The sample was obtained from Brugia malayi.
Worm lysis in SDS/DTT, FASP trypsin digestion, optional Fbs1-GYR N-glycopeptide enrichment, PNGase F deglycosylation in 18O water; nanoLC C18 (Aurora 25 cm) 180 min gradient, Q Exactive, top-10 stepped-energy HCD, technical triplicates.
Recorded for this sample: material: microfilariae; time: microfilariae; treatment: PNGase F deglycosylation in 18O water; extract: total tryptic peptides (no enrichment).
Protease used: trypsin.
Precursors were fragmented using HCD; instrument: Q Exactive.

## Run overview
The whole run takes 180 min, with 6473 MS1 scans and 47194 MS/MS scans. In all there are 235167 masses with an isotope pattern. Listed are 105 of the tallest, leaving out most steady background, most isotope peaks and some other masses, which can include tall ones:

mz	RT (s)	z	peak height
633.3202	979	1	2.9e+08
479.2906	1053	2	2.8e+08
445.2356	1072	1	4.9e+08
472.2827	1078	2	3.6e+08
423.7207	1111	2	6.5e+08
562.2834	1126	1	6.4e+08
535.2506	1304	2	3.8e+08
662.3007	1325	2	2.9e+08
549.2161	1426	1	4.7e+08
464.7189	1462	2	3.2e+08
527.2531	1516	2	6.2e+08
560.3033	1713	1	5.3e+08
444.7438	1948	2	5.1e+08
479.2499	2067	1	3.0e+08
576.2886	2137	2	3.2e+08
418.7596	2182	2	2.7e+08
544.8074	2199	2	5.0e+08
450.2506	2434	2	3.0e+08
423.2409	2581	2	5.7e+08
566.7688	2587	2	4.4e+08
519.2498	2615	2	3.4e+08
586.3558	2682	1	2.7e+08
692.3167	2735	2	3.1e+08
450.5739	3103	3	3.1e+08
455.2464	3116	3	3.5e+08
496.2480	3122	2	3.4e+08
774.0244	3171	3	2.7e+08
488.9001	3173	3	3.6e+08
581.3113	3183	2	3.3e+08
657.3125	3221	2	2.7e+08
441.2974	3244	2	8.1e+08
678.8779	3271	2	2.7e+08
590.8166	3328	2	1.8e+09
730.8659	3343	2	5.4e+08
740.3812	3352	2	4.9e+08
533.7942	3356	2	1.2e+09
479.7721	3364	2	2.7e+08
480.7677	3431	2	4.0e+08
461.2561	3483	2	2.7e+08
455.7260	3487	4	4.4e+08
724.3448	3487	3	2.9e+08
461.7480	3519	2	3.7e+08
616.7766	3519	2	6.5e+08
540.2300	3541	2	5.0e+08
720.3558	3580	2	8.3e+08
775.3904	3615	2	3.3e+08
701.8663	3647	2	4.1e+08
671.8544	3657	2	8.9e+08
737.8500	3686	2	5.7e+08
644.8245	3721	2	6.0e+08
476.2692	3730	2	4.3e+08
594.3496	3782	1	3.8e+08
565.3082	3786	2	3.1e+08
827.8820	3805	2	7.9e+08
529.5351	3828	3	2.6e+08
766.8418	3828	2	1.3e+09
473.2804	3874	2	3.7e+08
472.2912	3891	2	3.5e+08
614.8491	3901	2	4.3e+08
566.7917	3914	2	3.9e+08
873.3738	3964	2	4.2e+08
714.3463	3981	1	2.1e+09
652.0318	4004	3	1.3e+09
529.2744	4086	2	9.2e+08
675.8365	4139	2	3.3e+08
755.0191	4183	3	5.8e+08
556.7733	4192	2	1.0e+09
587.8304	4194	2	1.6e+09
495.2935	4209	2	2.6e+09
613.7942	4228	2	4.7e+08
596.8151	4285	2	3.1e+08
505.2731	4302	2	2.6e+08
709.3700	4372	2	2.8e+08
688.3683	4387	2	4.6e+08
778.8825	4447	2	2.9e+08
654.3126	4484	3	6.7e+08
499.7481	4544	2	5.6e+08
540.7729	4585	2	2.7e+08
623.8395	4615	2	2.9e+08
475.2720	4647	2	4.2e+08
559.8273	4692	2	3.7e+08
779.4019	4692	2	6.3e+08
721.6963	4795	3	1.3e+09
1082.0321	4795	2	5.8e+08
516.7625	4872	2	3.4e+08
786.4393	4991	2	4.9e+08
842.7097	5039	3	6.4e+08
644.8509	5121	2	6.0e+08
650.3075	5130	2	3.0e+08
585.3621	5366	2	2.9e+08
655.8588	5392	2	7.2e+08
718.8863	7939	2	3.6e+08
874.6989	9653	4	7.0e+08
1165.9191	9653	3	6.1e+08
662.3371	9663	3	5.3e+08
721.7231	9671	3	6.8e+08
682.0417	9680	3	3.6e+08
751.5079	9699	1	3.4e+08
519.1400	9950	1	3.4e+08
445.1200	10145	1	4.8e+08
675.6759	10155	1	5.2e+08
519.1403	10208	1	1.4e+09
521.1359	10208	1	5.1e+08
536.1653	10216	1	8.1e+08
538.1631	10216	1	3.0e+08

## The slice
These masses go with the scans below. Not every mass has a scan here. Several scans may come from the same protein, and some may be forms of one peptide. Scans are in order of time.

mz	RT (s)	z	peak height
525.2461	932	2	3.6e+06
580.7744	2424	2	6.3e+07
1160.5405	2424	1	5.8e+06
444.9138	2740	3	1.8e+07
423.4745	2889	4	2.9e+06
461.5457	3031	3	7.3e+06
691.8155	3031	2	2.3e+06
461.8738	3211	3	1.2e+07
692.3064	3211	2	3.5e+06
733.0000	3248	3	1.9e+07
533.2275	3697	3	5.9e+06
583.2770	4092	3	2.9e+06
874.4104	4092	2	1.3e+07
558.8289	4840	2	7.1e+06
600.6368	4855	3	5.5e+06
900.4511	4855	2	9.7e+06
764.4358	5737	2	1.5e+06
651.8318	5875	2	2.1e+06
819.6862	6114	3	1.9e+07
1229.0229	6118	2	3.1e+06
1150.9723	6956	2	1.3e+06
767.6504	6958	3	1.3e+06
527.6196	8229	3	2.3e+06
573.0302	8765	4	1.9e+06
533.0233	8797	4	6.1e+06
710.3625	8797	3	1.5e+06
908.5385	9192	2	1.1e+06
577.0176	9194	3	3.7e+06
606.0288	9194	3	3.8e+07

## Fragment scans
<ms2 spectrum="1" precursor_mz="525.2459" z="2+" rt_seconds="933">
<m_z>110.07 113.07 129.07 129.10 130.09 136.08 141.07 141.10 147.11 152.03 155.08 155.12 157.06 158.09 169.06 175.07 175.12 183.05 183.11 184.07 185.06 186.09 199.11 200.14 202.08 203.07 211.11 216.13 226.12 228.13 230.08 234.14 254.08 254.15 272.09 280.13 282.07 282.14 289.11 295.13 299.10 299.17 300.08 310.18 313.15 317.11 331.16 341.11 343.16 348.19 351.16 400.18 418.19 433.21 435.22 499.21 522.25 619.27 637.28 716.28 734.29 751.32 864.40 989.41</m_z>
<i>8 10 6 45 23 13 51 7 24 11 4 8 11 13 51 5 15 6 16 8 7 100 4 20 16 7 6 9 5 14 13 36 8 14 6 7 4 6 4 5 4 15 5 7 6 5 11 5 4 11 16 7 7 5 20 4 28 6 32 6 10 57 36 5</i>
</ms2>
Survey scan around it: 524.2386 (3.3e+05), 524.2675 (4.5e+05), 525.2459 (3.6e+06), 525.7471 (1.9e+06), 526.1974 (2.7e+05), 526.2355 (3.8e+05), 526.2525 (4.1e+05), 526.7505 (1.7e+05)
Interpreted peaks: 147.11 (y1+ +K) | 234.14 (y2+ +S) | 348.19 (y3+ +N) | 435.22 (y4+ +S) | 522.25 (y5+ +S) | 637.28 (y6+ +D) | 751.32 (y7+ +N) | 864.40 (y8+ +L) | 186.09 (b2+ +AN) | 299.17 (b3+ +L) | 129.10 (y1-H2O+) | 130.09 (y1-NH3+) | 216.13 (y2-H2O+) | 331.16 (y3-NH3+) | 418.19 (y4-NH3+) | 619.27 (y6-H2O+) | 734.29 (y7-NH3+) | 169.06 (b2-NH3+) | 282.14 (b3-NH3+) | 158.09 (a2+) | 157.06 (internal-SS-H2O) | 175.07 (internal-SS) | 184.07 (internal-SN-H2O) | 185.06 (internal-DS-H2O) | 200.14 (internal-NL-CO) | 202.08 (internal-SN) | 203.07 (internal-DS) | 228.13 (internal-NL) | 230.08 (internal-ND) | 289.11 (internal-SSN) | 299.10 (internal-NDS-H2O) | 317.11 (internal-NDS) | 343.16 (internal-LND)
Assignment: ANLNDSSNSK
How sure: confident
Alternative assignments: -
Protein: Ammonium Transporter Family protein (Bm3199, A0A4E9FXL6)

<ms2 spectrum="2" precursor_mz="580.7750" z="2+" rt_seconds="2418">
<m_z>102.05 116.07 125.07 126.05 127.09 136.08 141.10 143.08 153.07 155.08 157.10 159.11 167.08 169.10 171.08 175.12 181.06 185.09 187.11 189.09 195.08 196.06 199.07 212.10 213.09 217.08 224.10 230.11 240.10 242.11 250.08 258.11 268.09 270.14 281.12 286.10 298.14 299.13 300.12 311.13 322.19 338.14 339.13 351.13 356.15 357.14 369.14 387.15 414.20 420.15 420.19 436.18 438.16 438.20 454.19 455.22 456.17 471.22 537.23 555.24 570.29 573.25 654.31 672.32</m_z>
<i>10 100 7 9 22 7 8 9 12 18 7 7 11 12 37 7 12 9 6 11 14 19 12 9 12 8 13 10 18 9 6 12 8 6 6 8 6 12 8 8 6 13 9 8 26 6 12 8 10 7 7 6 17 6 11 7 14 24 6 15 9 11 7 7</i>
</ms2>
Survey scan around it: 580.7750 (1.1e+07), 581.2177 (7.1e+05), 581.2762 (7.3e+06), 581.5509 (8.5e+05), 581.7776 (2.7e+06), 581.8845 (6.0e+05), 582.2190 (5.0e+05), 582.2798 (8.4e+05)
Interpreted peaks: 116.07 (y1+ +P) | 230.11 (y2+ +N) | 414.20 (y4+ +PS) | 471.22 (y5+ +G) | 570.29 (y6+ +V) | 217.08 (b2+ +ES) | 212.10 (y2-H2O+) | 213.09 (y2-NH3+) | 299.13 (y3-H2O+) | 300.12 (y3-NH3+) | 454.19 (y5-NH3+) | 199.07 (b2-H2O+) | 286.10 (b3-H2O+) | 387.15 (b4-H2O+) | 573.25 (b6-H2O+) | 672.32 (b7-H2O+) | 102.05 (a1+) | 189.09 (a2+) | 224.10 (internal-GPS-H2O) | 242.11 (internal-GPS) | 356.15 (internal-GPSN)
Assignment: ESSTSVVGPSNP
How sure: confident
Alternative assignments: -
Protein: Ammonium Transporter Family protein (Bm3199, A0A4E9FXL6)

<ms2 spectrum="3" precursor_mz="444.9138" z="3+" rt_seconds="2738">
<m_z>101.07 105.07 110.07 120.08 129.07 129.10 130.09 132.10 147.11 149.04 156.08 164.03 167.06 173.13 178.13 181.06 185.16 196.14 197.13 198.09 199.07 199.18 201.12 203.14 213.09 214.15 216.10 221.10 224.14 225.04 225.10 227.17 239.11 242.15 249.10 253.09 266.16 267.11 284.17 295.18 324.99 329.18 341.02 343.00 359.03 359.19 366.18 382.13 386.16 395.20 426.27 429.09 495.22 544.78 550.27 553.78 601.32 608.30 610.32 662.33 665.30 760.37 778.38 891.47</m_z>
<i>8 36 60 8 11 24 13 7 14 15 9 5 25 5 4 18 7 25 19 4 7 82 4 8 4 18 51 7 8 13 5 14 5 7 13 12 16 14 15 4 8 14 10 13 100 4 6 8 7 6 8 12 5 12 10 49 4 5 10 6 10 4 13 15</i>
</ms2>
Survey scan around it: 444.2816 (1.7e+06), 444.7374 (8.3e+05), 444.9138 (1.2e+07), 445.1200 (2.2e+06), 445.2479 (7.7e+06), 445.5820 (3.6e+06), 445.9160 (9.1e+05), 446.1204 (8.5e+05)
Interpreted peaks: 147.11 (y1+ +K) | 284.17 (y2+ +H) | 550.27 (y4+ +HE) | 665.30 (y5+ +D) | 778.38 (y6+ +L) | 891.47 (y7+ +L) | 553.78 (y9++ +SQ) | 610.32 (y10++ +I) | 227.17 (b2+ +LI) | 129.10 (y1-H2O+) | 130.09 (y1-NH3+) | 266.16 (y2-H2O+) | 395.20 (y3-H2O+) | 760.37 (y6-H2O+) | 544.78 (y9-H2O++) | 601.32 (y10-H2O++) | 199.18 (a2+) | 329.18 (internal-ISQ) | 366.18 (internal-LDH) | 382.13 (internal-DHE) | 495.22 (internal-LDHE) | 101.07 (immonium Q) | 110.07 (immonium H)
Assignment: LISQLLDHEHK
How sure: confident
Alternative assignments: -
Protein: Ammonium Transporter Family protein (Bm3199, A0A4E9FXL6)

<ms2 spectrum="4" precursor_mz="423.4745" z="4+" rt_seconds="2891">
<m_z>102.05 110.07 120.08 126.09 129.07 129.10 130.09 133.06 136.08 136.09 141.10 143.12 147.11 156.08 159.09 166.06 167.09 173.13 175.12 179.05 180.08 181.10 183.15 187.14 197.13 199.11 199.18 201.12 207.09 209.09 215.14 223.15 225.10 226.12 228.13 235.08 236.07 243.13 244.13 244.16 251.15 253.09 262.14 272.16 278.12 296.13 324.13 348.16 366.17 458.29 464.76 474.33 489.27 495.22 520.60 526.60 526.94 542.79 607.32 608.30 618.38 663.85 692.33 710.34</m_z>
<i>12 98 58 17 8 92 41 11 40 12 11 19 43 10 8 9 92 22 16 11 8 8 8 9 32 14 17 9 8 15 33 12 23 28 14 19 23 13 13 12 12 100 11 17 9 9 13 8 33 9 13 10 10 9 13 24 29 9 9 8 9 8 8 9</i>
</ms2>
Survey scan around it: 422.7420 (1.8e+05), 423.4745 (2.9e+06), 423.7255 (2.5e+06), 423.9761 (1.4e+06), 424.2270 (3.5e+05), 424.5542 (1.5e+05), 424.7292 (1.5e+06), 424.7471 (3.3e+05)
Interpreted peaks: 147.11 (y1+ +K) | 526.60 (y13+++) | 366.17 (b3+ +IDH) | 608.30 (b5+ +IE) | 129.10 (y1-H2O+) | 130.09 (y1-NH3+) | 244.13 (y2-NH3+) | 348.16 (b3-H2O+) | 201.12 (a2+) | 495.22 (internal-DHIE) | 102.05 (immonium E) | 110.07 (immonium H) | 526.94 (y13+++ isotope)
Assignment: IDHIELTEH[Carbamidomethyl]TALNK
How sure: unlikely
Alternative assignments: -
Protein: Ammonium Transporter Family protein (Bm3199, A0A4E9FXL6), if the peptide is right

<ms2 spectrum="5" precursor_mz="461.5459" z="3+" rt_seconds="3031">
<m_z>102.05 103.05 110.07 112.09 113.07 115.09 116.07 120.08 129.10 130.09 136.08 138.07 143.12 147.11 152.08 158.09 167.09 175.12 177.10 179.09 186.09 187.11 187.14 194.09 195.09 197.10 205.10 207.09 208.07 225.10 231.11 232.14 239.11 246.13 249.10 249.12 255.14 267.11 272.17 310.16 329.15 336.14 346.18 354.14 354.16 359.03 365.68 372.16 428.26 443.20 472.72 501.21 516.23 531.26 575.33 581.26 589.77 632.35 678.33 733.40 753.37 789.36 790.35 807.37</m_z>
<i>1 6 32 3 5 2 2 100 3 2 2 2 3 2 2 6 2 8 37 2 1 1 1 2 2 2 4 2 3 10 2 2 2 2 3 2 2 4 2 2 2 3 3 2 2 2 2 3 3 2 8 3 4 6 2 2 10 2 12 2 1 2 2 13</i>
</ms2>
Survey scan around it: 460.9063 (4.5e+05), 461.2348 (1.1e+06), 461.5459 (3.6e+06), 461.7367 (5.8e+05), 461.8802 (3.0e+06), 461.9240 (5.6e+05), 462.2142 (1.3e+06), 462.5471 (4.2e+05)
Interpreted peaks: 175.12 (y1+ +R) | 232.14 (y2+ +G) | 346.18 (y3+ +N) | 531.26 (y5+ +AN) | 678.33 (y6+ +F) | 807.37 (y7+ +E) | 472.72 (y8++ +H) | 516.23 (y9++ +S) | 589.77 (y10++ +F) | 205.10 (b2+ +GF) | 158.09 (y1-NH3+) | 329.15 (y3-NH3+) | 443.20 (y4-NH3+) | 789.36 (y7-H2O+) | 790.35 (y7-NH3+) | 581.26 (y10-NH3++) | 177.10 (a2+) | 186.09 (internal-AN) | 197.10 (internal-SH-CO) | 207.09 (internal-SH-H2O) | 225.10 (internal-SH) | 239.11 (internal-HE-CO) | 249.10 (internal-HE-H2O) | 267.11 (internal-HE) | 372.16 (internal-FSH) | 501.21 (internal-FSHE) | 102.05 (immonium E) | 110.07 (immonium H) | 112.09 (immonium R-NH3) | 120.08 (immonium F)
Assignment: GFFSHEFANNGR
How sure: confident
Alternative assignments: -
Protein: Ammonium Transporter Family protein (Bm3199, A0A4E9FXL6)

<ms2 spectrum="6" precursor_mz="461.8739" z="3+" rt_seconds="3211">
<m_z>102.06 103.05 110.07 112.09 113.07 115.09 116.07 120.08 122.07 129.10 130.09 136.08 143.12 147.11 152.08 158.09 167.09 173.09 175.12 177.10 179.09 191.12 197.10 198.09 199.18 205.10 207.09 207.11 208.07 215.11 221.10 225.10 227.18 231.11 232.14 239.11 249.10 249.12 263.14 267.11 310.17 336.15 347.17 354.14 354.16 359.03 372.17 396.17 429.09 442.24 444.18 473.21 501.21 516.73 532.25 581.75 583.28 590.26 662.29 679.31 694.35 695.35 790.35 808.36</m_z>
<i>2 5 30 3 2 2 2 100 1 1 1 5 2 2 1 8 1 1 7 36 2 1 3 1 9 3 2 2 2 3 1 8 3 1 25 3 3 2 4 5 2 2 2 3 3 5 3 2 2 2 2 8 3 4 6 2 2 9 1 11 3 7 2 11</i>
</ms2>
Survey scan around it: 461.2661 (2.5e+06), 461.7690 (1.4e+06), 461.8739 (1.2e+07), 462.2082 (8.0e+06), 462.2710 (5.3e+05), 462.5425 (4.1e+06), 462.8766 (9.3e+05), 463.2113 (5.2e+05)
Compared with scan 5, this peptide measures about 0.98 Da heavier. The peaks in common include scan 5's b2+, y1+ and y2+. Shifted by that mass, divided by the ion's charge: scan 5's y3+ to 347.17, y5+ to 532.25, y6+ to 679.31, y7+ to 808.36, y8++ to 473.21.
Interpreted peaks: 175.12 (y1+ +R) | 232.14 (y2+ +G) | 347.17 (y3+ +N[Deamidated]) | 532.25 (y5+ +AN) | 679.31 (y6+ +F) | 808.36 (y7+ +E) | 473.21 (y8++ +H) | 516.73 (y9++ +S) | 590.26 (y10++ +F) | 205.10 (b2+ +GF) | 158.09 (y1-NH3+) | 215.11 (y2-NH3+) | 444.18 (y4-NH3+) | 662.29 (y6-NH3+) | 790.35 (y7-H2O+) | 396.17 (y7-NH3++) | 581.75 (y10-NH3++) | 177.10 (a2+) | 197.10 (internal-SH-CO) | 207.09 (internal-SH-H2O) | 225.10 (internal-SH) | 239.11 (internal-HE-CO) | 249.10 (internal-HE-H2O) | 267.11 (internal-HE) | 372.17 (internal-FSH) | 501.21 (internal-FSHE) | 102.06 (immonium E) | 110.07 (immonium H) | 112.09 (immonium R-NH3) | 120.08 (immonium F)
Assignment: GFFSHEFANN[Deamidated]GR
How sure: confident
Alternative assignments: -
Protein: Ammonium Transporter Family protein (Bm3199, A0A4E9FXL6)

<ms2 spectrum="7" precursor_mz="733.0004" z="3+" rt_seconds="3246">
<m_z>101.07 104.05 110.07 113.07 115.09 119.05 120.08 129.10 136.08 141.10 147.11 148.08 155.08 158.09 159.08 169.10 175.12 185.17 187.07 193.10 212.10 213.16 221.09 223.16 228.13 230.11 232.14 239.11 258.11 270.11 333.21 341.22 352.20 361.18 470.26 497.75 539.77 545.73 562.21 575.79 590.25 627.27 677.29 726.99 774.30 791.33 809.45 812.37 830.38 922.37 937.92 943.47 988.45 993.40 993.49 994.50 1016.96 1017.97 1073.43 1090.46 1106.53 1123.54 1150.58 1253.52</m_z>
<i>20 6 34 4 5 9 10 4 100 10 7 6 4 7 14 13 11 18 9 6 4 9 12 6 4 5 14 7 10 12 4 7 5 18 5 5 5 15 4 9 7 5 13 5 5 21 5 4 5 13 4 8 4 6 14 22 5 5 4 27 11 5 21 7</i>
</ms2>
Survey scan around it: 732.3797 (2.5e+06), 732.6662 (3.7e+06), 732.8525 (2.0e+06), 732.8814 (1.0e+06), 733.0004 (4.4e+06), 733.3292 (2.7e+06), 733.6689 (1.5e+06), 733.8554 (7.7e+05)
Interpreted peaks: 175.12 (y1+ +R) | 232.14 (y2+ +G) | 361.18 (y3+ +E) | 590.25 (y5+ +ND) | 677.29 (y6+ +S) | 791.33 (y7+ +N) | 922.37 (y8+ +M) | 993.40 (y9+ +A) | 1090.46 (y10+ +P) | 545.73 (y10++) | 1253.52 (y11+ +Y) | 627.27 (y11++) | 937.92 (y17++) | 988.45 (y18++ +T) | 1016.96 (y19++ +G) | 221.09 (b2+ +YG) | 830.38 (b8+) | 943.47 (b9+ +I) | 1106.53 (b10+ +Y) | 158.09 (y1-NH3+) | 774.30 (y7-NH3+) | 1073.43 (y10-NH3+) | 812.37 (b8-H2O+) | 193.10 (a2+) | 726.99 (parent-NH3+++) | 141.10 (internal-PA-CO) | 159.08 (internal-GT) | 169.10 (internal-PA) | 187.07 (internal-EG) | 239.11 (internal-TH) | 352.20 (internal-THI) | 104.05 (immonium M) | 110.07 (immonium H) | 136.08 (immonium Y)
Assignment: YGTGNVTHIYPAMNSNDEGR via the M+1 peak
How sure: confident
Alternative assignments: -
Protein: Ammonium Transporter Family protein (Bm3199, A0A4E9FXL6)

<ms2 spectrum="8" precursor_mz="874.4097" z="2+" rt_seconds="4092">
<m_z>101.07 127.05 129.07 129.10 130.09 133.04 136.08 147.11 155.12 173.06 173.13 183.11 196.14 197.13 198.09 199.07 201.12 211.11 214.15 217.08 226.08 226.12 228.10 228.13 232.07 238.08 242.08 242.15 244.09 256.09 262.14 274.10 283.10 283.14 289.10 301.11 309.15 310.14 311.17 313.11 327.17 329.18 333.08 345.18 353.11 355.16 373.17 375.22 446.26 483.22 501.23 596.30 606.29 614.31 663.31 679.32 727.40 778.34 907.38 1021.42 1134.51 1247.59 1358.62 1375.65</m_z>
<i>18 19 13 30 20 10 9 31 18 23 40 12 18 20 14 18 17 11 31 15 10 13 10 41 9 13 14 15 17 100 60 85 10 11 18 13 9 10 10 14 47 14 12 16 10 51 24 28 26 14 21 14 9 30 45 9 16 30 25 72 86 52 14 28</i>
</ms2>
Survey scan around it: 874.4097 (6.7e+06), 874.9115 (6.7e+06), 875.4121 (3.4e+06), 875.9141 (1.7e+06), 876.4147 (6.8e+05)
Interpreted peaks: 147.11 (y1+ +K) | 262.14 (y2+ +D) | 375.22 (y3+ +L) | 446.26 (y4+ +A) | 606.29 (y5+ +C[Carbamidomethyl]) | 663.31 (y6+ +G) | 778.34 (y7+ +D) | 907.38 (y8+ +E) | 1021.42 (y9+ +N) | 1134.51 (y10+ +L) | 1247.59 (y11+ +I) | 1375.65 (y12+ +Q) | 173.06 (b2+ +GD) | 274.10 (b3+ +T) | 373.17 (b4+ +V) | 501.23 (b5+ +Q) | 614.31 (b6+ +I) | 727.40 (b7+ +L) | 129.10 (y1-H2O+) | 130.09 (y1-NH3+) | 1358.62 (y12-NH3+) | 679.32 (y12-H2O++) | 256.09 (b3-H2O+) | 355.16 (b4-H2O+) | 483.22 (b5-H2O+) | 596.30 (b6-H2O+) | 345.18 (a4+) | 173.13 (internal-TV-CO) | 183.11 (internal-TV-H2O) | 199.07 (internal-DT-H2O) | 201.12 (internal-TV) | 214.15 (internal-QI-CO) | 217.08 (internal-DT) | 226.08 (internal-NE-H2O) | 228.13 (internal-VQ) | 232.07 (internal-C[Carbamidomethyl]A) | 242.15 (internal-QI) | 244.09 (internal-NE) | 289.10 (internal-GC[Carbamidomethyl]A) | 311.17 (internal-TVQ-H2O) | 329.18 (internal-TVQ) | 333.08 (internal-DGC[Carbamidomethyl]) | 101.07 (immonium Q) | 133.04 (immonium C(cam))
Assignment: GDTVQILNEDGC[Carbamidomethyl]ALDK
How sure: confident
Alternative assignments: -
Protein: Bm5274 (Bm5274, A0A0H5S905)

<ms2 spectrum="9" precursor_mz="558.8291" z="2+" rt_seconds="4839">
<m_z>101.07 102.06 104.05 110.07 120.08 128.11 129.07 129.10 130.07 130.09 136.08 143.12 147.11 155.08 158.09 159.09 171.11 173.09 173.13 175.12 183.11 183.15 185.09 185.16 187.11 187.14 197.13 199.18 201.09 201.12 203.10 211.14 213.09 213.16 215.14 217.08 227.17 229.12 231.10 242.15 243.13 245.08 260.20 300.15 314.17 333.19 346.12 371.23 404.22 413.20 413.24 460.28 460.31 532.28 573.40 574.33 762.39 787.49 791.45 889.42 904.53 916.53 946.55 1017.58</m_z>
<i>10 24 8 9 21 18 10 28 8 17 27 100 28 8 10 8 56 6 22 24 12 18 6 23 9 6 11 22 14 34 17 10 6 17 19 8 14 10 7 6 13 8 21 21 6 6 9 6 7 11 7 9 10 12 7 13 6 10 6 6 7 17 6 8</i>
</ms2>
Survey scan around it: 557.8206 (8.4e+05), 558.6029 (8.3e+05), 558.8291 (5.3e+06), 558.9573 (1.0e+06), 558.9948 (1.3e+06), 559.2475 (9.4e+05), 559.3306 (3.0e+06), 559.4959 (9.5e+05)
Interpreted peaks: 147.11 (y1+ +K) | 260.20 (y2+ +L) | 460.31 (y4+ +SL) | 573.40 (y5+ +I) | 787.49 (y7+ +DV) | 916.53 (y8+ +E) | 1017.58 (y9+ +T) | 201.12 (b2+ +VT) | 129.10 (y1-H2O+) | 130.09 (y1-NH3+) | 183.11 (b2-H2O+) | 173.13 (a2+) | 102.06 (immonium E)
Assignment: VTEDVISLLK
How sure: confident
Alternative assignments: -
Protein: BMA-CIDS-1 (Bma-cids-1, A0A0I9N4G1)

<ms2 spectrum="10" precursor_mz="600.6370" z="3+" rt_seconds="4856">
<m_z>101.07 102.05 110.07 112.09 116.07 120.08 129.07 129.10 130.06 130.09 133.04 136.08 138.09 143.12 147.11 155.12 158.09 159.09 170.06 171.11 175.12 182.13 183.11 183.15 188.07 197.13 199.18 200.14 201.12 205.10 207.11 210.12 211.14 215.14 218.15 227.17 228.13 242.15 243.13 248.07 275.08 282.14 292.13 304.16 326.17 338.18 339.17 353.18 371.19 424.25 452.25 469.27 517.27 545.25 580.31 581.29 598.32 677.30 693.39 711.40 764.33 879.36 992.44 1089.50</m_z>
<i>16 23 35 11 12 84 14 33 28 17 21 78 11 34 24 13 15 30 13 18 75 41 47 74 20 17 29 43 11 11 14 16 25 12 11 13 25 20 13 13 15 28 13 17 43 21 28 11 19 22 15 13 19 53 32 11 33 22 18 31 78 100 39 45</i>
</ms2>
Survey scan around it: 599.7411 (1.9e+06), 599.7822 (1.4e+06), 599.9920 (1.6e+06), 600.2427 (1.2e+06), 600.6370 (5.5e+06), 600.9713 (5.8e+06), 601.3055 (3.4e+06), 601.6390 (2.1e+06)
Interpreted peaks: 175.12 (y1+ +R) | 304.16 (y2+ +E) | 517.27 (y4+ +NV) | 677.30 (y5+ +C[Carbamidomethyl]) | 764.33 (y6+ +S) | 879.36 (y7+ +D) | 992.44 (y8+ +L) | 1089.50 (y9+ +P) | 545.25 (y9++) | 228.13 (b2+ +QV) | 469.27 (b5+ +AGI) | 598.32 (b6+ +E) | 711.40 (b7+ +L) | 158.09 (y1-NH3+) | 210.12 (b2-H2O+) | 282.14 (b3-NH3+) | 338.18 (b4-H2O+) | 339.17 (b4-NH3+) | 452.25 (b5-NH3+) | 580.31 (b6-H2O+) | 581.29 (b6-NH3+) | 693.39 (b7-H2O+) | 101.07 (a1+) | 200.14 (a2+) | 129.07 (internal-AG) | 143.12 (internal-VA-CO) | 171.11 (internal-VA) | 183.15 (internal-LP-CO) | 211.14 (internal-LP) | 215.14 (internal-IE-CO) | 242.15 (internal-AGI) | 243.13 (internal-IE) | 248.07 (internal-SC[Carbamidomethyl]) | 275.08 (internal-C[Carbamidomethyl]N) | 326.17 (internal-PLD) | 371.19 (internal-AGIE) | 102.05 (immonium E) | 112.09 (immonium R-NH3) | 133.04 (immonium C(cam))
Assignment: QVAGIELPLDSC[Carbamidomethyl]NVER
How sure: confident
Alternative assignments: -
Protein: Bm5274 (Bm5274, A0A0H5S905)

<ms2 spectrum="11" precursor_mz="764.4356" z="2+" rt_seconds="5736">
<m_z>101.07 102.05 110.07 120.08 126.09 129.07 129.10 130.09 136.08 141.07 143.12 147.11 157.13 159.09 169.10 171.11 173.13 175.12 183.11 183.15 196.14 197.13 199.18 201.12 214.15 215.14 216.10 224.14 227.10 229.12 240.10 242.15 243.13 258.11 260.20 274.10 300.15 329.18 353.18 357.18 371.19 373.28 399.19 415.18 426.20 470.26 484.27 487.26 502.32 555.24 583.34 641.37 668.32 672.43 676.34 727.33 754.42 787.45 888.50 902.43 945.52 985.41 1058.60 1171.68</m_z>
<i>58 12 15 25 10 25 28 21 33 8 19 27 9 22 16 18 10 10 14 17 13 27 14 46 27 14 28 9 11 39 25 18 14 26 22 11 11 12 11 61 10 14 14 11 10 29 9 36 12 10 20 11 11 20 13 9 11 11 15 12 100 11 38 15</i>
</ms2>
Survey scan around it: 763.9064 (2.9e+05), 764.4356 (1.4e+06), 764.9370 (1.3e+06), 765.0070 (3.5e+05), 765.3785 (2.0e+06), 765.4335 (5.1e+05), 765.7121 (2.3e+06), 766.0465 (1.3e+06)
Interpreted peaks: 147.11 (y1+ +K) | 260.20 (y2+ +L) | 373.28 (y3+ +I) | 502.32 (y4+ +E) | 672.43 (y6+ +GL) | 787.45 (y7+ +D) | 888.50 (y8+ +T) | 945.52 (y9+ +G) | 1058.60 (y10+ +L) | 1171.68 (y11+ +L) | 229.12 (b2+ +VE) | 357.18 (b3+ +Q) | 470.26 (b4+ +L) | 583.34 (b5+ +L) | 129.10 (y1-H2O+) | 130.09 (y1-NH3+) | 641.37 (y12-H2O++) | 201.12 (a2+) | 329.18 (a3+) | 274.10 (internal-GTD) | 300.15 (internal-GLE) | 353.18 (internal-EQL-H2O) | 371.19 (internal-EQL) | 415.18 (internal-DGLE) | 484.27 (internal-EQLL) | 101.07 (immonium Q) | 102.05 (immonium E)
Assignment: VEQLLGTDGLEILK
How sure: confident
Alternative assignments: -
Protein: Bm6083 (Bm6083, A0A0K0JLL5)

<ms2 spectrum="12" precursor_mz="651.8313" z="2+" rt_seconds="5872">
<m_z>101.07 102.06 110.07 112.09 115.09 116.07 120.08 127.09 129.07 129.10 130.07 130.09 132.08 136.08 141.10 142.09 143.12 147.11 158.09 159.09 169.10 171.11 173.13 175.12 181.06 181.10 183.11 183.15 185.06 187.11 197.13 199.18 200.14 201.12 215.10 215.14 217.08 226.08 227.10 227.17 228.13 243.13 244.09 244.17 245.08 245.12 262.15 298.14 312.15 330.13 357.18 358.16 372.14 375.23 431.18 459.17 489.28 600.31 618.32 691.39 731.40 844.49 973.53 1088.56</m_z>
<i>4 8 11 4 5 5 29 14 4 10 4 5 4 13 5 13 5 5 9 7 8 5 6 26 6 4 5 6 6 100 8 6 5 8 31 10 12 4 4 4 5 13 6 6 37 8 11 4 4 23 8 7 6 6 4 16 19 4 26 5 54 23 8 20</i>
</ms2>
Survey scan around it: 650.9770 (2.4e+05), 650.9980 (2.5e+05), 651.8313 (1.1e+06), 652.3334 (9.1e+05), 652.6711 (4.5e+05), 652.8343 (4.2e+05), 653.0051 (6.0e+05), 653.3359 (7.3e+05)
Interpreted peaks: 175.12 (y1+ +R) | 262.15 (y2+ +S) | 375.23 (y3+ +L) | 489.28 (y4+ +N) | 618.32 (y5+ +E) | 731.40 (y6+ +L) | 844.49 (y7+ +I) | 973.53 (y8+ +E) | 1088.56 (y9+ +D) | 215.10 (b2+ +DV) | 330.13 (b3+ +D) | 459.17 (b4+ +E) | 158.09 (y1-NH3+) | 245.12 (y2-NH3+) | 600.31 (y5-H2O+) | 187.11 (a2+) | 431.18 (a4+) | 173.13 (internal-LS-CO) | 183.11 (internal-LS-H2O) | 199.18 (internal-IL-CO) | 200.14 (internal-NL-CO) | 201.12 (internal-LS) | 215.14 (internal-EI-CO) | 217.08 (internal-DE-CO) | 226.08 (internal-EN-H2O) | 227.17 (internal-IL) | 228.13 (internal-NL) | 243.13 (internal-EI) | 244.09 (internal-EN) | 245.08 (internal-DE) | 357.18 (internal-LEN) | 358.16 (internal-DEI) | 102.06 (immonium E) | 112.09 (immonium R-NH3)
Assignment: DVDEILENLSR
How sure: confident
Alternative assignments: -
Protein: Bm3805 (bma-wbp-11, A0A0K0JBW7)

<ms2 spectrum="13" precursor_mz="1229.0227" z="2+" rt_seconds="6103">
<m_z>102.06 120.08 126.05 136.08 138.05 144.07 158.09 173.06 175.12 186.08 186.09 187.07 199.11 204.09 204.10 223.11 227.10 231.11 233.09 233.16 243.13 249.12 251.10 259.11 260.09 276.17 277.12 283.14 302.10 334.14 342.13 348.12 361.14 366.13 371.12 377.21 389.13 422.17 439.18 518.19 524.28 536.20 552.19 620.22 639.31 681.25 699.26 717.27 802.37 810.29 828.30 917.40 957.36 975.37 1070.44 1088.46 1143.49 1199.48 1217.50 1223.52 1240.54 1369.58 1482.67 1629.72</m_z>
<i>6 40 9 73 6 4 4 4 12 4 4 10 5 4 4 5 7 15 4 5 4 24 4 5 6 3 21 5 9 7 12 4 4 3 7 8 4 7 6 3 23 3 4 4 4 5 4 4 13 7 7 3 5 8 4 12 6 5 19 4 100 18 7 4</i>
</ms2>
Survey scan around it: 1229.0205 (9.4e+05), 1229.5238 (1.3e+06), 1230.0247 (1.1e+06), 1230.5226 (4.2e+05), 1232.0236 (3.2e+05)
Interpreted peaks: 175.12 (y1+ +R) | 276.17 (y2+ +T) | 377.21 (y3+ +T) | 524.28 (y4+ +F) | 639.31 (y5+ +D) | 802.37 (y6+ +Y) | 917.40 (y7+ +D) | 1143.49 (y9+ +PE) | 1240.54 (y10+ +P) | 1369.58 (y11+ +E) | 1482.67 (y12+ +I) | 277.12 (b2+ +EF) | 699.26 (b6+) | 828.30 (b7+ +E) | 975.37 (b8+ +F) | 1088.46 (b9+ +I) | 1217.50 (b10+ +E) | 158.09 (y1-NH3+) | 1223.52 (y10-NH3+) | 259.11 (b2-H2O+) | 422.17 (b3-H2O+) | 681.25 (b6-H2O+) | 810.29 (b7-H2O+) | 957.36 (b8-H2O+) | 1070.44 (b9-H2O+) | 1199.48 (b10-H2O+) | 102.06 (a1+) | 249.12 (a2+) | 173.06 (internal-DG) | 187.07 (internal-GE) | 199.11 (internal-EP-CO) | 223.11 (internal-YS-CO) | 227.10 (internal-EP) | 233.09 (internal-YS-H2O) | 243.13 (internal-IE) | 251.10 (internal-YS) | 260.09 (internal-SDG) | 302.10 (internal-DGE) | 334.14 (internal-GEF) | 342.13 (internal-PED) | 348.12 (internal-YSD-H2O) | 366.13 (internal-YSD) | 389.13 (internal-SDGE) | 439.18 (internal-PPED) | 620.22 (internal-PEDYD) | 717.27 (internal-PPEDYD) | 120.08 (immonium F) | 136.08 (immonium Y)
Assignment: EFYSDGEFIEPPEDYDFTTR
How sure: confident
Alternative assignments: -
Protein: Ammonium Transporter Family protein (Bm3199, A0A4E9FXL6)

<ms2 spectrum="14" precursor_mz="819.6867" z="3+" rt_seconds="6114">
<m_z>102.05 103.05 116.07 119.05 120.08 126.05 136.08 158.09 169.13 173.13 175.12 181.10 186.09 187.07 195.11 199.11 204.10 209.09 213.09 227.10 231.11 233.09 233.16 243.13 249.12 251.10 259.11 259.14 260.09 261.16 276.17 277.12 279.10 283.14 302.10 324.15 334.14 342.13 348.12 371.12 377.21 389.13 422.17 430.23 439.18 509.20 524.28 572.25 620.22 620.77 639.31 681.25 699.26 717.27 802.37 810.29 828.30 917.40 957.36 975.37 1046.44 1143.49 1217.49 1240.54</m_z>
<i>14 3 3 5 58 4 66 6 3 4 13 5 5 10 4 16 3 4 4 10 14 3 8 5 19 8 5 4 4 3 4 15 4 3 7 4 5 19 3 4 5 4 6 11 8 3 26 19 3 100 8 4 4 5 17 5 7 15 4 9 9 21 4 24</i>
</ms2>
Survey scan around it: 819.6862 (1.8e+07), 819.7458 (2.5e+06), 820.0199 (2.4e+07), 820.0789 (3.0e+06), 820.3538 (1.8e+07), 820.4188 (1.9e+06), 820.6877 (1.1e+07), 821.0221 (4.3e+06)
The same neutral mass as scan 13, in a different charge state and at about the same time. Recurring here: scan 13's y2+, y3+, y4+, y5+, y6+, y7+, y9+ and y10+.
Interpreted peaks: 175.12 (y1+ +R) | 276.17 (y2+ +T) | 377.21 (y3+ +T) | 524.28 (y4+ +F) | 639.31 (y5+ +D) | 802.37 (y6+ +Y) | 917.40 (y7+ +D) | 1046.44 (y8+ +E) | 1143.49 (y9+ +P) | 572.25 (y9++) | 1240.54 (y10+ +P) | 620.77 (y10++) | 277.12 (b2+ +EF) | 699.26 (b6+) | 828.30 (b7+ +E) | 975.37 (b8+ +F) | 1217.49 (b10+ +IE) | 158.09 (y1-NH3+) | 259.14 (y2-NH3+) | 259.11 (b2-H2O+) | 422.17 (b3-H2O+) | 509.20 (b4-H2O+) | 681.25 (b6-H2O+) | 810.29 (b7-H2O+) | 957.36 (b8-H2O+) | 102.05 (a1+) | 249.12 (a2+) | 187.07 (internal-GE) | 195.11 (internal-PP) | 199.11 (internal-EP-CO) | 209.09 (internal-EP-H2O) | 227.10 (internal-EP) | 233.09 (internal-YS-H2O) | 233.16 (internal-FI-CO) | 243.13 (internal-IE) | 251.10 (internal-YS) | 260.09 (internal-SDG) | 261.16 (internal-FI) | 279.10 (internal-DY) | 302.10 (internal-DGE) | 324.15 (internal-EPP) | 334.14 (internal-GEF) | 342.13 (internal-PED) | 389.13 (internal-SDGE) | 439.18 (internal-PPED) | 620.22 (internal-PEDYD) | 717.27 (internal-PPEDYD) | 120.08 (immonium F) | 136.08 (immonium Y)
Assignment: EFYSDGEFIEPPEDYDFTTR
How sure: confident
Alternative assignments: -
Protein: Ammonium Transporter Family protein (Bm3199, A0A4E9FXL6)

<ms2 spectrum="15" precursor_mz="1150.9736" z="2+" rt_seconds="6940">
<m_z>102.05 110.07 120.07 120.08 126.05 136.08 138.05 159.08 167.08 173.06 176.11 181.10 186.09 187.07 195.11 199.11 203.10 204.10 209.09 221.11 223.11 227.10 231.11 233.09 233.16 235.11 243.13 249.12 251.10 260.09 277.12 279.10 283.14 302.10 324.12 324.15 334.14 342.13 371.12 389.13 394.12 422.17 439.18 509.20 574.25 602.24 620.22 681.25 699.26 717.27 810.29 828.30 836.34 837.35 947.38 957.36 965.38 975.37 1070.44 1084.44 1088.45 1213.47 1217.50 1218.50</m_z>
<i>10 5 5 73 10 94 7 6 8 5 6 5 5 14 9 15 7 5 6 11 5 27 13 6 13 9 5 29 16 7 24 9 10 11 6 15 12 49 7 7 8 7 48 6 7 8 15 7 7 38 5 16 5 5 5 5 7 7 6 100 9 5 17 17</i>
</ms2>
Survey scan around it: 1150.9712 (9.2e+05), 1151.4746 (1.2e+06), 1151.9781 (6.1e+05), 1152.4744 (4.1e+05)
Relative to scan 13, the neutral mass is about 156.10 Da lighter. Recurring here: scan 13's b2+, b6+, b7+, b8+, b9+ and b10+. Moved by the same mass: scan 13's y2+ to 120.07 (y1+ here), y3+ to 221.11 (y2+ here), y10+ to 1084.44 (y9+ here), y11+ to 1213.47 (y10+ here).
Interpreted peaks: 120.07 (y1+ +T) | 221.11 (y2+ +T) | 1084.44 (y9+) | 1213.47 (y10+ +E) | 277.12 (b2+ +EF) | 699.26 (b6+) | 828.30 (b7+ +E) | 975.37 (b8+ +F) | 1088.45 (b9+ +I) | 1217.50 (b10+ +E) | 203.10 (y2-H2O+) | 422.17 (b3-H2O+) | 509.20 (b4-H2O+) | 681.25 (b6-H2O+) | 810.29 (b7-H2O+) | 957.36 (b8-H2O+) | 1070.44 (b9-H2O+) | 102.05 (a1+) | 249.12 (a2+) | 947.38 (a8+) | 159.08 (internal-GE-CO) | 173.06 (internal-DG) | 187.07 (internal-GE) | 195.11 (internal-PP) | 199.11 (internal-EP-CO) | 209.09 (internal-EP-H2O) | 223.11 (internal-YS-CO) | 227.10 (internal-EP) | 233.09 (internal-YS-H2O) | 243.13 (internal-IE) | 251.10 (internal-YS) | 260.09 (internal-SDG) | 279.10 (internal-DY) | 302.10 (internal-DGE) | 324.12 (internal-PED-H2O) | 324.15 (internal-EPP) | 334.14 (internal-GEF) | 342.13 (internal-PED) | 389.13 (internal-SDGE) | 394.12 (internal-DYD) | 439.18 (internal-PPED) | 602.24 (internal-PPEDY) | 620.22 (internal-PEDYD) | 717.27 (internal-PPEDYD) | 120.08 (immonium F) | 136.08 (immonium Y) | 1218.50 (b10+ isotope)
Assignment: EFYSDGEFIEPPEDYDFTT
How sure: probable
Alternative assignments: -
Protein: Ammonium Transporter Family protein (Bm3199, A0A4E9FXL6)

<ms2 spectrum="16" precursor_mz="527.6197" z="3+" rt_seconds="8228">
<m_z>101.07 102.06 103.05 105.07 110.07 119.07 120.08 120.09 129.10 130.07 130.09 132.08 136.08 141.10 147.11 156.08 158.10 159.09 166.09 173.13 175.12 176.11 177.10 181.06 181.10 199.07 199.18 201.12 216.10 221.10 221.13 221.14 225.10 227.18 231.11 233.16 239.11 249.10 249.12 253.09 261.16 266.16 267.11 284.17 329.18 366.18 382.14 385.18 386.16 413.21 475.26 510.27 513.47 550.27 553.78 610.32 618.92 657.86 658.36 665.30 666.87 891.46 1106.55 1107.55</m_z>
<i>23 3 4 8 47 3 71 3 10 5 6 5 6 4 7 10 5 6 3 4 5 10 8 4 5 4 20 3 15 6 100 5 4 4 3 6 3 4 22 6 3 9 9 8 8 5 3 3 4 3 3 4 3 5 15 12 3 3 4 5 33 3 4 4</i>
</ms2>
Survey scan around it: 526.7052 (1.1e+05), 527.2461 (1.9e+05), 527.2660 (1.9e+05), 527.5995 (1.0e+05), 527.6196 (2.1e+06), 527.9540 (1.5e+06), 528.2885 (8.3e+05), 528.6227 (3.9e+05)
Compared with scan 3, the neutral mass is about 248.12 Da heavier. The peaks in common include that scan's y1+, y2+, y4+, y5+, y7+, y9++ and y10++.
Interpreted peaks: 147.11 (y1+ +K) | 284.17 (y2+ +H) | 413.21 (y3+ +E) | 550.27 (y4+ +H) | 665.30 (y5+ +D) | 891.46 (y7+ +LL) | 510.27 (y8++ +Q) | 553.78 (y9++ +S) | 610.32 (y10++ +I) | 666.87 (y11++ +L) | 249.12 (b2+ +TF) | 129.10 (y1-H2O+) | 130.09 (y1-NH3+) | 266.16 (y2-H2O+) | 657.86 (y11-H2O++) | 231.11 (b2-H2O+) | 221.13 (a2+) | 173.13 (internal-IS-CO) | 199.18 (internal-LI-CO) | 201.12 (internal-IS) | 216.10 (internal-SQ) | 225.10 (internal-DH-CO) | 227.18 (internal-LI) | 233.16 (internal-FL-CO) | 239.11 (internal-HE-CO) | 249.10 (internal-HE-H2O) | 253.09 (internal-DH) | 261.16 (internal-FL) | 267.11 (internal-HE) | 329.18 (internal-ISQ) | 366.18 (internal-LDH) | 382.14 (internal-DHE) | 101.07 (immonium Q) | 102.06 (immonium E) | 110.07 (immonium H) | 120.08 (immonium F) | 658.36 (y11-H2O++ isotope)
Assignment: TFLISQLLDHEHK
How sure: confident
Alternative assignments: -
Protein: Ammonium Transporter Family protein (Bm3199, A0A4E9FXL6)

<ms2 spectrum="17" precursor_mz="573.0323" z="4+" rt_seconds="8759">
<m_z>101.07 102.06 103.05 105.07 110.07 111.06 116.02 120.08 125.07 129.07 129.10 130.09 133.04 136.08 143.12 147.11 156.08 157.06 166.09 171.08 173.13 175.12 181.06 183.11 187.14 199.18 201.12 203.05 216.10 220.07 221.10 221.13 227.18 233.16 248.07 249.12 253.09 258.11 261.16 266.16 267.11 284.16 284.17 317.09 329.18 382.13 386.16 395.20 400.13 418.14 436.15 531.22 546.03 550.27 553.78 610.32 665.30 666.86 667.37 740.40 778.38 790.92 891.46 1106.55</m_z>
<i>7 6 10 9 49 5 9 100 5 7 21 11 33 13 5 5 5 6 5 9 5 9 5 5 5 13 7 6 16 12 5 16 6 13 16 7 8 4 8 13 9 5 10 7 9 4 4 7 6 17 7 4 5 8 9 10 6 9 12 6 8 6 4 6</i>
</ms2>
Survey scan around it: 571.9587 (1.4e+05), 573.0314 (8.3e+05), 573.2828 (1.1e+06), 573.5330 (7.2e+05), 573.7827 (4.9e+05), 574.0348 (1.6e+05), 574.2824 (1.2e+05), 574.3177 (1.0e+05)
Compared with scan 16, the neutral mass is about 708.26 Da heavier. Recurring here: that scan's y1+, y2+, y4+, y5+, y7+, y9++, y10++ and y11++.
Interpreted peaks: 147.11 (y1+ +K) | 284.17 (y2+ +H) | 550.27 (y4+ +HE) | 665.30 (y5+ +D) | 778.38 (y6+ +L) | 891.46 (y7+ +L) | 1106.55 (y9+ +SQ) | 553.78 (y9++) | 610.32 (y10++ +I) | 666.86 (y11++ +L) | 740.40 (y12++ +F) | 790.92 (y13++ +T) | 248.07 (b2+ +C[Carbamidomethyl]S) | 436.15 (b4+ +ST) | 129.10 (y1-H2O+) | 130.09 (y1-NH3+) | 266.16 (y2-H2O+) | 395.20 (y3-H2O+) | 317.09 (b3-H2O+) | 418.14 (b4-H2O+) | 531.22 (b5-H2O+) | 133.04 (a1+) | 220.07 (a2+) | 173.13 (internal-IS-CO) | 183.11 (internal-IS-H2O) | 199.18 (internal-LI-CO) | 201.12 (internal-IS) | 216.10 (internal-SQ) | 221.13 (internal-TF-CO) | 227.18 (internal-LI) | 233.16 (internal-FL-CO) | 249.12 (internal-TF) | 253.09 (internal-DH) | 261.16 (internal-FL) | 267.11 (internal-HE) | 329.18 (internal-ISQ) | 382.13 (internal-DHE) | 101.07 (immonium Q) | 102.06 (immonium E) | 110.07 (immonium H) | 120.08 (immonium F) | 667.37 (y11++ isotope)
Assignment: C[Carbamidomethyl]SSTIC[Carbamidomethyl]TFLISQLLDHEHK
How sure: confident
Alternative assignments: -
Protein: Ammonium Transporter Family protein (Bm3199, A0A4E9FXL6)

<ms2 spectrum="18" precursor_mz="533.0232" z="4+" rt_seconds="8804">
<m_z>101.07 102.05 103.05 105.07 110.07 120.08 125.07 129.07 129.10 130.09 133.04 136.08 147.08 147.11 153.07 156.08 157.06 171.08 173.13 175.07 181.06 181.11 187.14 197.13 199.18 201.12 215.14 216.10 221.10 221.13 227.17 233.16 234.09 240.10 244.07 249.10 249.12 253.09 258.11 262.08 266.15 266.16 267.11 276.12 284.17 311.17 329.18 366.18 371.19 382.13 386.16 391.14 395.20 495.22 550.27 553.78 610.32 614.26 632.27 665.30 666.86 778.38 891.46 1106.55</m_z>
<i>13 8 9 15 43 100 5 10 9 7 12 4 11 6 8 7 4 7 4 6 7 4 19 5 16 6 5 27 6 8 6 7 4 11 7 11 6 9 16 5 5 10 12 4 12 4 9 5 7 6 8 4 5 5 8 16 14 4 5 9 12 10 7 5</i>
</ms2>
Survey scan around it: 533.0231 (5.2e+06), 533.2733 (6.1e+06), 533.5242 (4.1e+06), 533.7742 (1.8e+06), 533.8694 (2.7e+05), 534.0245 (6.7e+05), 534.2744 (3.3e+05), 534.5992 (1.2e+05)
Compared with scan 17, this peptide measures about 160.04 Da lighter. Recurring here: that scan's y4+, y5+, y6+, y7+, y9+, y9++, y10++ and y11++. Shifted by that mass: scan 17's b4+ to 276.12 (b3+ here).
Interpreted peaks: 147.11 (y1+ +K) | 284.17 (y2+ +H) | 550.27 (y4+ +HE) | 665.30 (y5+ +D) | 778.38 (y6+ +L) | 891.46 (y7+ +L) | 1106.55 (y9+ +SQ) | 553.78 (y9++) | 610.32 (y10++ +I) | 666.86 (y11++ +L) | 175.07 (b2+ +SS) | 276.12 (b3+ +T) | 129.10 (y1-H2O+) | 130.09 (y1-NH3+) | 266.16 (y2-H2O+) | 395.20 (y3-H2O+) | 157.06 (b2-H2O+) | 258.11 (b3-H2O+) | 371.19 (b4-H2O+) | 632.27 (b6-H2O+) | 147.08 (a2+) | 173.13 (internal-IS-CO) | 187.14 (internal-TI-CO) | 197.13 (internal-TI-H2O) | 199.18 (internal-LI-CO) | 201.12 (internal-IS) | 215.14 (internal-TI) | 216.10 (internal-SQ) | 221.13 (internal-TF-CO) | 227.17 (internal-LI) | 234.09 (internal-C[Carbamidomethyl]T-CO) | 244.07 (internal-C[Carbamidomethyl]T-H2O) | 249.10 (internal-HE-H2O) | 249.12 (internal-TF) | 253.09 (internal-DH) | 262.08 (internal-C[Carbamidomethyl]T) | 267.11 (internal-HE) | 311.17 (internal-ISQ-H2O) | 329.18 (internal-ISQ) | 366.18 (internal-LDH) | 382.13 (internal-DHE) | 495.22 (internal-LDHE) | 101.07 (immonium Q) | 102.05 (immonium E) | 110.07 (immonium H) | 120.08 (immonium F) | 133.04 (immonium C(cam))
Assignment: SSTIC[Carbamidomethyl]TFLISQLLDHEHK
How sure: confident
Alternative assignments: -
Protein: Ammonium Transporter Family protein (Bm3199, A0A4E9FXL6)

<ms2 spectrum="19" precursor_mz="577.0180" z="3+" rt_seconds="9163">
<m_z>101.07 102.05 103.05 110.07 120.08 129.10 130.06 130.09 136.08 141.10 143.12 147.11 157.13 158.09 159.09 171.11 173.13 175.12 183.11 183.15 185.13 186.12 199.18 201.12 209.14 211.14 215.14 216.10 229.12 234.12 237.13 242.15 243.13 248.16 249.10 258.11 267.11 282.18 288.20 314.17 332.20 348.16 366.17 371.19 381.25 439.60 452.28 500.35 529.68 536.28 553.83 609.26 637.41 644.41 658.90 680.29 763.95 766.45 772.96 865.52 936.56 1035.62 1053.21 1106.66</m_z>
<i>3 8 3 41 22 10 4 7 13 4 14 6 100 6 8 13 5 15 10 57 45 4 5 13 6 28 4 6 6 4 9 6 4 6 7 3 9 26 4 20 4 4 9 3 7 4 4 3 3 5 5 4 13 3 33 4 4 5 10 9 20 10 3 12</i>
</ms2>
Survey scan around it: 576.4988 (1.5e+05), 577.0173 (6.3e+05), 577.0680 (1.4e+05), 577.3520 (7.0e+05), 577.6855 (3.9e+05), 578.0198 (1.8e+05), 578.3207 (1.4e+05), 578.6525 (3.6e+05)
Interpreted peaks: 175.12 (y1+ +R) | 288.20 (y2+ +L) | 500.35 (y4+ +VI) | 637.41 (y5+ +H) | 766.45 (y6+ +E) | 865.52 (y7+ +V) | 936.56 (y8+ +A) | 1035.62 (y9+ +V) | 1106.66 (y10+ +A) | 553.83 (y10++) | 658.90 (y12++ +PI) | 772.96 (y14++ +EV) | 185.13 (b2+ +AI) | 314.17 (b3+ +E) | 158.09 (y1-NH3+) | 763.95 (y14-H2O++) | 157.13 (a2+) | 143.12 (internal-AV-CO) | 171.11 (internal-AV) | 183.15 (internal-PI-CO) | 201.12 (internal-EV-CO) | 209.14 (internal-HV-CO) | 211.14 (internal-PI) | 215.14 (internal-IE-CO) | 229.12 (internal-EV) | 237.13 (internal-HV) | 242.15 (internal-AVA) | 243.13 (internal-IE) | 249.10 (internal-EH-H2O) | 267.11 (internal-EH) | 282.18 (internal-PIA) | 348.16 (internal-VEH-H2O) | 366.17 (internal-VEH) | 381.25 (internal-VPIA) | 452.28 (internal-PIAVA) | 102.05 (immonium E) | 110.07 (immonium H)
Assignment: AIEVPIAVAVEHVILR
How sure: confident
Alternative assignments: -
Protein: Ammonium Transporter Family protein (Bm3199, A0A4E9FXL6)

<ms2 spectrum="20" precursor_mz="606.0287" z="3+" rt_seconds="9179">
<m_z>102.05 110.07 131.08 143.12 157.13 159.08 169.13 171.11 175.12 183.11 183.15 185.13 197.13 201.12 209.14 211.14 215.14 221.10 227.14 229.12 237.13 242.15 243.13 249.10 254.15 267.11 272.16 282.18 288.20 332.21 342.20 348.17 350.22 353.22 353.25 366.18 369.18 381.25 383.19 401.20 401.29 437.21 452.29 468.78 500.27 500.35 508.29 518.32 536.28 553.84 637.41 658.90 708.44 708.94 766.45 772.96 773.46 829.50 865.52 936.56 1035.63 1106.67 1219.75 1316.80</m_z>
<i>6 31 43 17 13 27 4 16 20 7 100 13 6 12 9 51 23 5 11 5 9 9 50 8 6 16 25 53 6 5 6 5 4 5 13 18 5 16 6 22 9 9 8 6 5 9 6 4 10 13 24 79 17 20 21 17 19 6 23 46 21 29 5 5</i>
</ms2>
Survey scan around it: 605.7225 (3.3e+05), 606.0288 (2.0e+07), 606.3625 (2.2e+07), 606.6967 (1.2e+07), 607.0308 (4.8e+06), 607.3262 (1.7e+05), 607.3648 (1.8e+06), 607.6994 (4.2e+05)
Relative to scan 19, the neutral mass is about 87.03 Da heavier. The two peak together, so the shorter may have broken off the longer in the ion source. Shared peaks include that scan's y6+, y7+, y8+, y9+, y10+, y10++, y12++ and y14++. Shifted by that mass: that scan's b2+ to 272.16 (b3+ here), b3+ to 401.20 (b4+ here).
Interpreted peaks: 175.12 (y1+ +R) | 288.20 (y2+ +L) | 401.29 (y3+ +I) | 500.35 (y4+ +V) | 637.41 (y5+ +H) | 766.45 (y6+ +E) | 865.52 (y7+ +V) | 936.56 (y8+ +A) | 468.78 (y8++) | 1035.63 (y9+ +V) | 518.32 (y9++) | 1106.67 (y10+ +A) | 553.84 (y10++) | 1219.75 (y11+ +I) | 1316.80 (y12+ +P) | 658.90 (y12++) | 708.44 (y13++ +V) | 772.96 (y14++ +E) | 829.50 (y15++ +I) | 159.08 (b2+ +SA) | 272.16 (b3+ +I) | 401.20 (b4+ +E) | 500.27 (b5+ +V) | 254.15 (b3-H2O+) | 383.19 (b4-H2O+) | 131.08 (a2+) | 143.12 (internal-AV-CO) | 157.13 (internal-AI-CO) | 169.13 (internal-VP-CO) | 171.11 (internal-AV) | 183.15 (internal-PI-CO) | 185.13 (internal-AI) | 197.13 (internal-VP) | 201.12 (internal-EV-CO) | 209.14 (internal-HV-CO) | 211.14 (internal-PI) | 215.14 (internal-IE-CO) | 229.12 (internal-EV) | 237.13 (internal-HV) | 242.15 (internal-AVA) | 243.13 (internal-IE) | 249.10 (internal-EH-H2O) | 267.11 (internal-EH) | 282.18 (internal-PIA) | 342.20 (internal-IEV) | 348.17 (internal-VEH-H2O) | 350.22 (internal-HVI) | 366.18 (internal-VEH) | 381.25 (internal-VPIA) | 437.21 (internal-AVEH) | 452.29 (internal-PIAVA) | 102.05 (immonium E) | 110.07 (immonium H) | 708.94 (y13++ isotope) | 773.46 (y14++ isotope)
Assignment: SAIEVPIAVAVEHVILR
How sure: confident
Alternative assignments: -
Protein: Ammonium Transporter Family protein (Bm3199, A0A4E9FXL6)

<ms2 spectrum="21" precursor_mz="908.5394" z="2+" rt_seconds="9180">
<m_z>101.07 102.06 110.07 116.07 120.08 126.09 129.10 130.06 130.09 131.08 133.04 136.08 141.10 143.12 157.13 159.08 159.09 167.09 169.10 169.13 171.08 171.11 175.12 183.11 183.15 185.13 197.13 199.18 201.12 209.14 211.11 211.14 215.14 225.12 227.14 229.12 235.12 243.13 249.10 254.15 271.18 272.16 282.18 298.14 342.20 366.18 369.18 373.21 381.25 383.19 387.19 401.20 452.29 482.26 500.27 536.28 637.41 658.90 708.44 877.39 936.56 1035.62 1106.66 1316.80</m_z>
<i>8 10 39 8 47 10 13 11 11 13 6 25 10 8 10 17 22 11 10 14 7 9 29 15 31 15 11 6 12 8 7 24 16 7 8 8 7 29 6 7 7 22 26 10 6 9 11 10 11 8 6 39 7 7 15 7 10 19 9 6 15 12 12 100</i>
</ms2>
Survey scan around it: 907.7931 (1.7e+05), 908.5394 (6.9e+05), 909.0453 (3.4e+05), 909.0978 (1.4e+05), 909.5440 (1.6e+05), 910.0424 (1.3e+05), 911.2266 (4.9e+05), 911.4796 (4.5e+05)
The same neutral mass as scan 20, at another charge and at about the same time. Shared peaks include scan 20's y1+, y5+, y8+, y9+, y10+, y12+, y12++ and y13++.
Interpreted peaks: 175.12 (y1+ +R) | 637.41 (y5+) | 936.56 (y8+ +AVE) | 1035.62 (y9+ +V) | 1106.66 (y10+ +A) | 1316.80 (y12+ +PI) | 658.90 (y12++) | 708.44 (y13++ +V) | 159.08 (b2+ +SA) | 272.16 (b3+ +I) | 401.20 (b4+ +E) | 500.27 (b5+ +V) | 271.18 (y2-NH3+) | 254.15 (b3-H2O+) | 383.19 (b4-H2O+) | 482.26 (b5-H2O+) | 131.08 (a2+) | 373.21 (a4+) | 282.18 (internal-PIA) | 342.20 (internal-IEV) | 366.18 (internal-VEH) | 381.25 (internal-VPIA) | 452.29 (internal-PIAVA) | 102.06 (immonium E) | 110.07 (immonium H)
Assignment: SAIEVPIAVAVEHVILR
How sure: confident
Alternative assignments: -
Protein: Ammonium Transporter Family protein (Bm3199, A0A4E9FXL6)

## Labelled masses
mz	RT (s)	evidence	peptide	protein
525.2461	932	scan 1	ANLNDSSNSK	Ammonium Transporter Family protein (A0A4E9FXL6)
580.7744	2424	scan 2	ESSTSVVGPSNP	Ammonium Transporter Family protein (A0A4E9FXL6)
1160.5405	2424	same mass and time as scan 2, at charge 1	ESSTSVVGPSNP	Ammonium Transporter Family protein (A0A4E9FXL6)
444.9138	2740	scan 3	LISQLLDHEHK	Ammonium Transporter Family protein (A0A4E9FXL6)
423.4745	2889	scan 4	IDHIELTEH[Carbamidomethyl]TALNK (only a guess)	Ammonium Transporter Family protein (A0A4E9FXL6), if the peptide is right
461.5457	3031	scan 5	GFFSHEFANNGR	Ammonium Transporter Family protein (A0A4E9FXL6)
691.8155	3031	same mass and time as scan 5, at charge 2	GFFSHEFANNGR	Ammonium Transporter Family protein (A0A4E9FXL6)
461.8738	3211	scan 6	GFFSHEFANN[Deamidated]GR	Ammonium Transporter Family protein (A0A4E9FXL6)
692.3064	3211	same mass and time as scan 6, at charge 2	GFFSHEFANN[Deamidated]GR	Ammonium Transporter Family protein (A0A4E9FXL6)
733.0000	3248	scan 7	YGTGNVTHIYPAMNSNDEGR via the M+1 peak	Ammonium Transporter Family protein (A0A4E9FXL6)
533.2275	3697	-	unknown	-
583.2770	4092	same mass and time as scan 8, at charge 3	GDTVQILNEDGC[Carbamidomethyl]ALDK	Bm5274 (A0A0H5S905)
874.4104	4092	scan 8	GDTVQILNEDGC[Carbamidomethyl]ALDK	Bm5274 (A0A0H5S905)
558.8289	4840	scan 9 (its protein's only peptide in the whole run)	VTEDVISLLK	Bma-cids-1 (rests on one peptide)
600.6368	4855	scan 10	QVAGIELPLDSC[Carbamidomethyl]NVER	Bm5274 (A0A0H5S905)
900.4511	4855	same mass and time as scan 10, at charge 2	QVAGIELPLDSC[Carbamidomethyl]NVER	Bm5274 (A0A0H5S905)
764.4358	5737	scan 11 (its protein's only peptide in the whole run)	VEQLLGTDGLEILK	Bm6083 (A0A0K0JLL5) (rests on one peptide)
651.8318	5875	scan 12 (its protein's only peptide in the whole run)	DVDEILENLSR	bma-wbp-11 (rests on one peptide)
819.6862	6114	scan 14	EFYSDGEFIEPPEDYDFTTR	Ammonium Transporter Family protein (A0A4E9FXL6)
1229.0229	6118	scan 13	EFYSDGEFIEPPEDYDFTTR	Ammonium Transporter Family protein (A0A4E9FXL6)
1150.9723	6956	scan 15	EFYSDGEFIEPPEDYDFTT	Ammonium Transporter Family protein (A0A4E9FXL6)
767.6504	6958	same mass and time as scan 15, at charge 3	EFYSDGEFIEPPEDYDFTT	Ammonium Transporter Family protein (A0A4E9FXL6)
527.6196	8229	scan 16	TFLISQLLDHEHK	Ammonium Transporter Family protein (A0A4E9FXL6)
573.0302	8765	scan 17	C[Carbamidomethyl]SSTIC[Carbamidomethyl]TFLISQLLDHEHK	Ammonium Transporter Family protein (A0A4E9FXL6)
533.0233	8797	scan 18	SSTIC[Carbamidomethyl]TFLISQLLDHEHK	Ammonium Transporter Family protein (A0A4E9FXL6)
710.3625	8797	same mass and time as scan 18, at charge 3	SSTIC[Carbamidomethyl]TFLISQLLDHEHK	Ammonium Transporter Family protein (A0A4E9FXL6)
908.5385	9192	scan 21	SAIEVPIAVAVEHVILR	Ammonium Transporter Family protein (A0A4E9FXL6)
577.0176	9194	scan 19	AIEVPIAVAVEHVILR	Ammonium Transporter Family protein (A0A4E9FXL6)
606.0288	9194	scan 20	SAIEVPIAVAVEHVILR	Ammonium Transporter Family protein (A0A4E9FXL6)

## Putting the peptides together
- Scans 1, 2, 3, 5, 6, 7, 13, 14, 15, 16, 17, 18, 19, 20 and 21: 12 peptides of Ammonium Transporter Family protein (Bm3199, A0A4E9FXL6). These scans cover residues 2-11, 118-129, 167-183, 269-287, 380-399, 442-461 and 480-491 of its 491 residues. Scan 4 may belong here too.
- Scans 8 and 10: 2 peptides of Bm5274 (Bm5274, A0A0H5S905). These scans cover residues 75-90 and 208-223 of its 394 residues.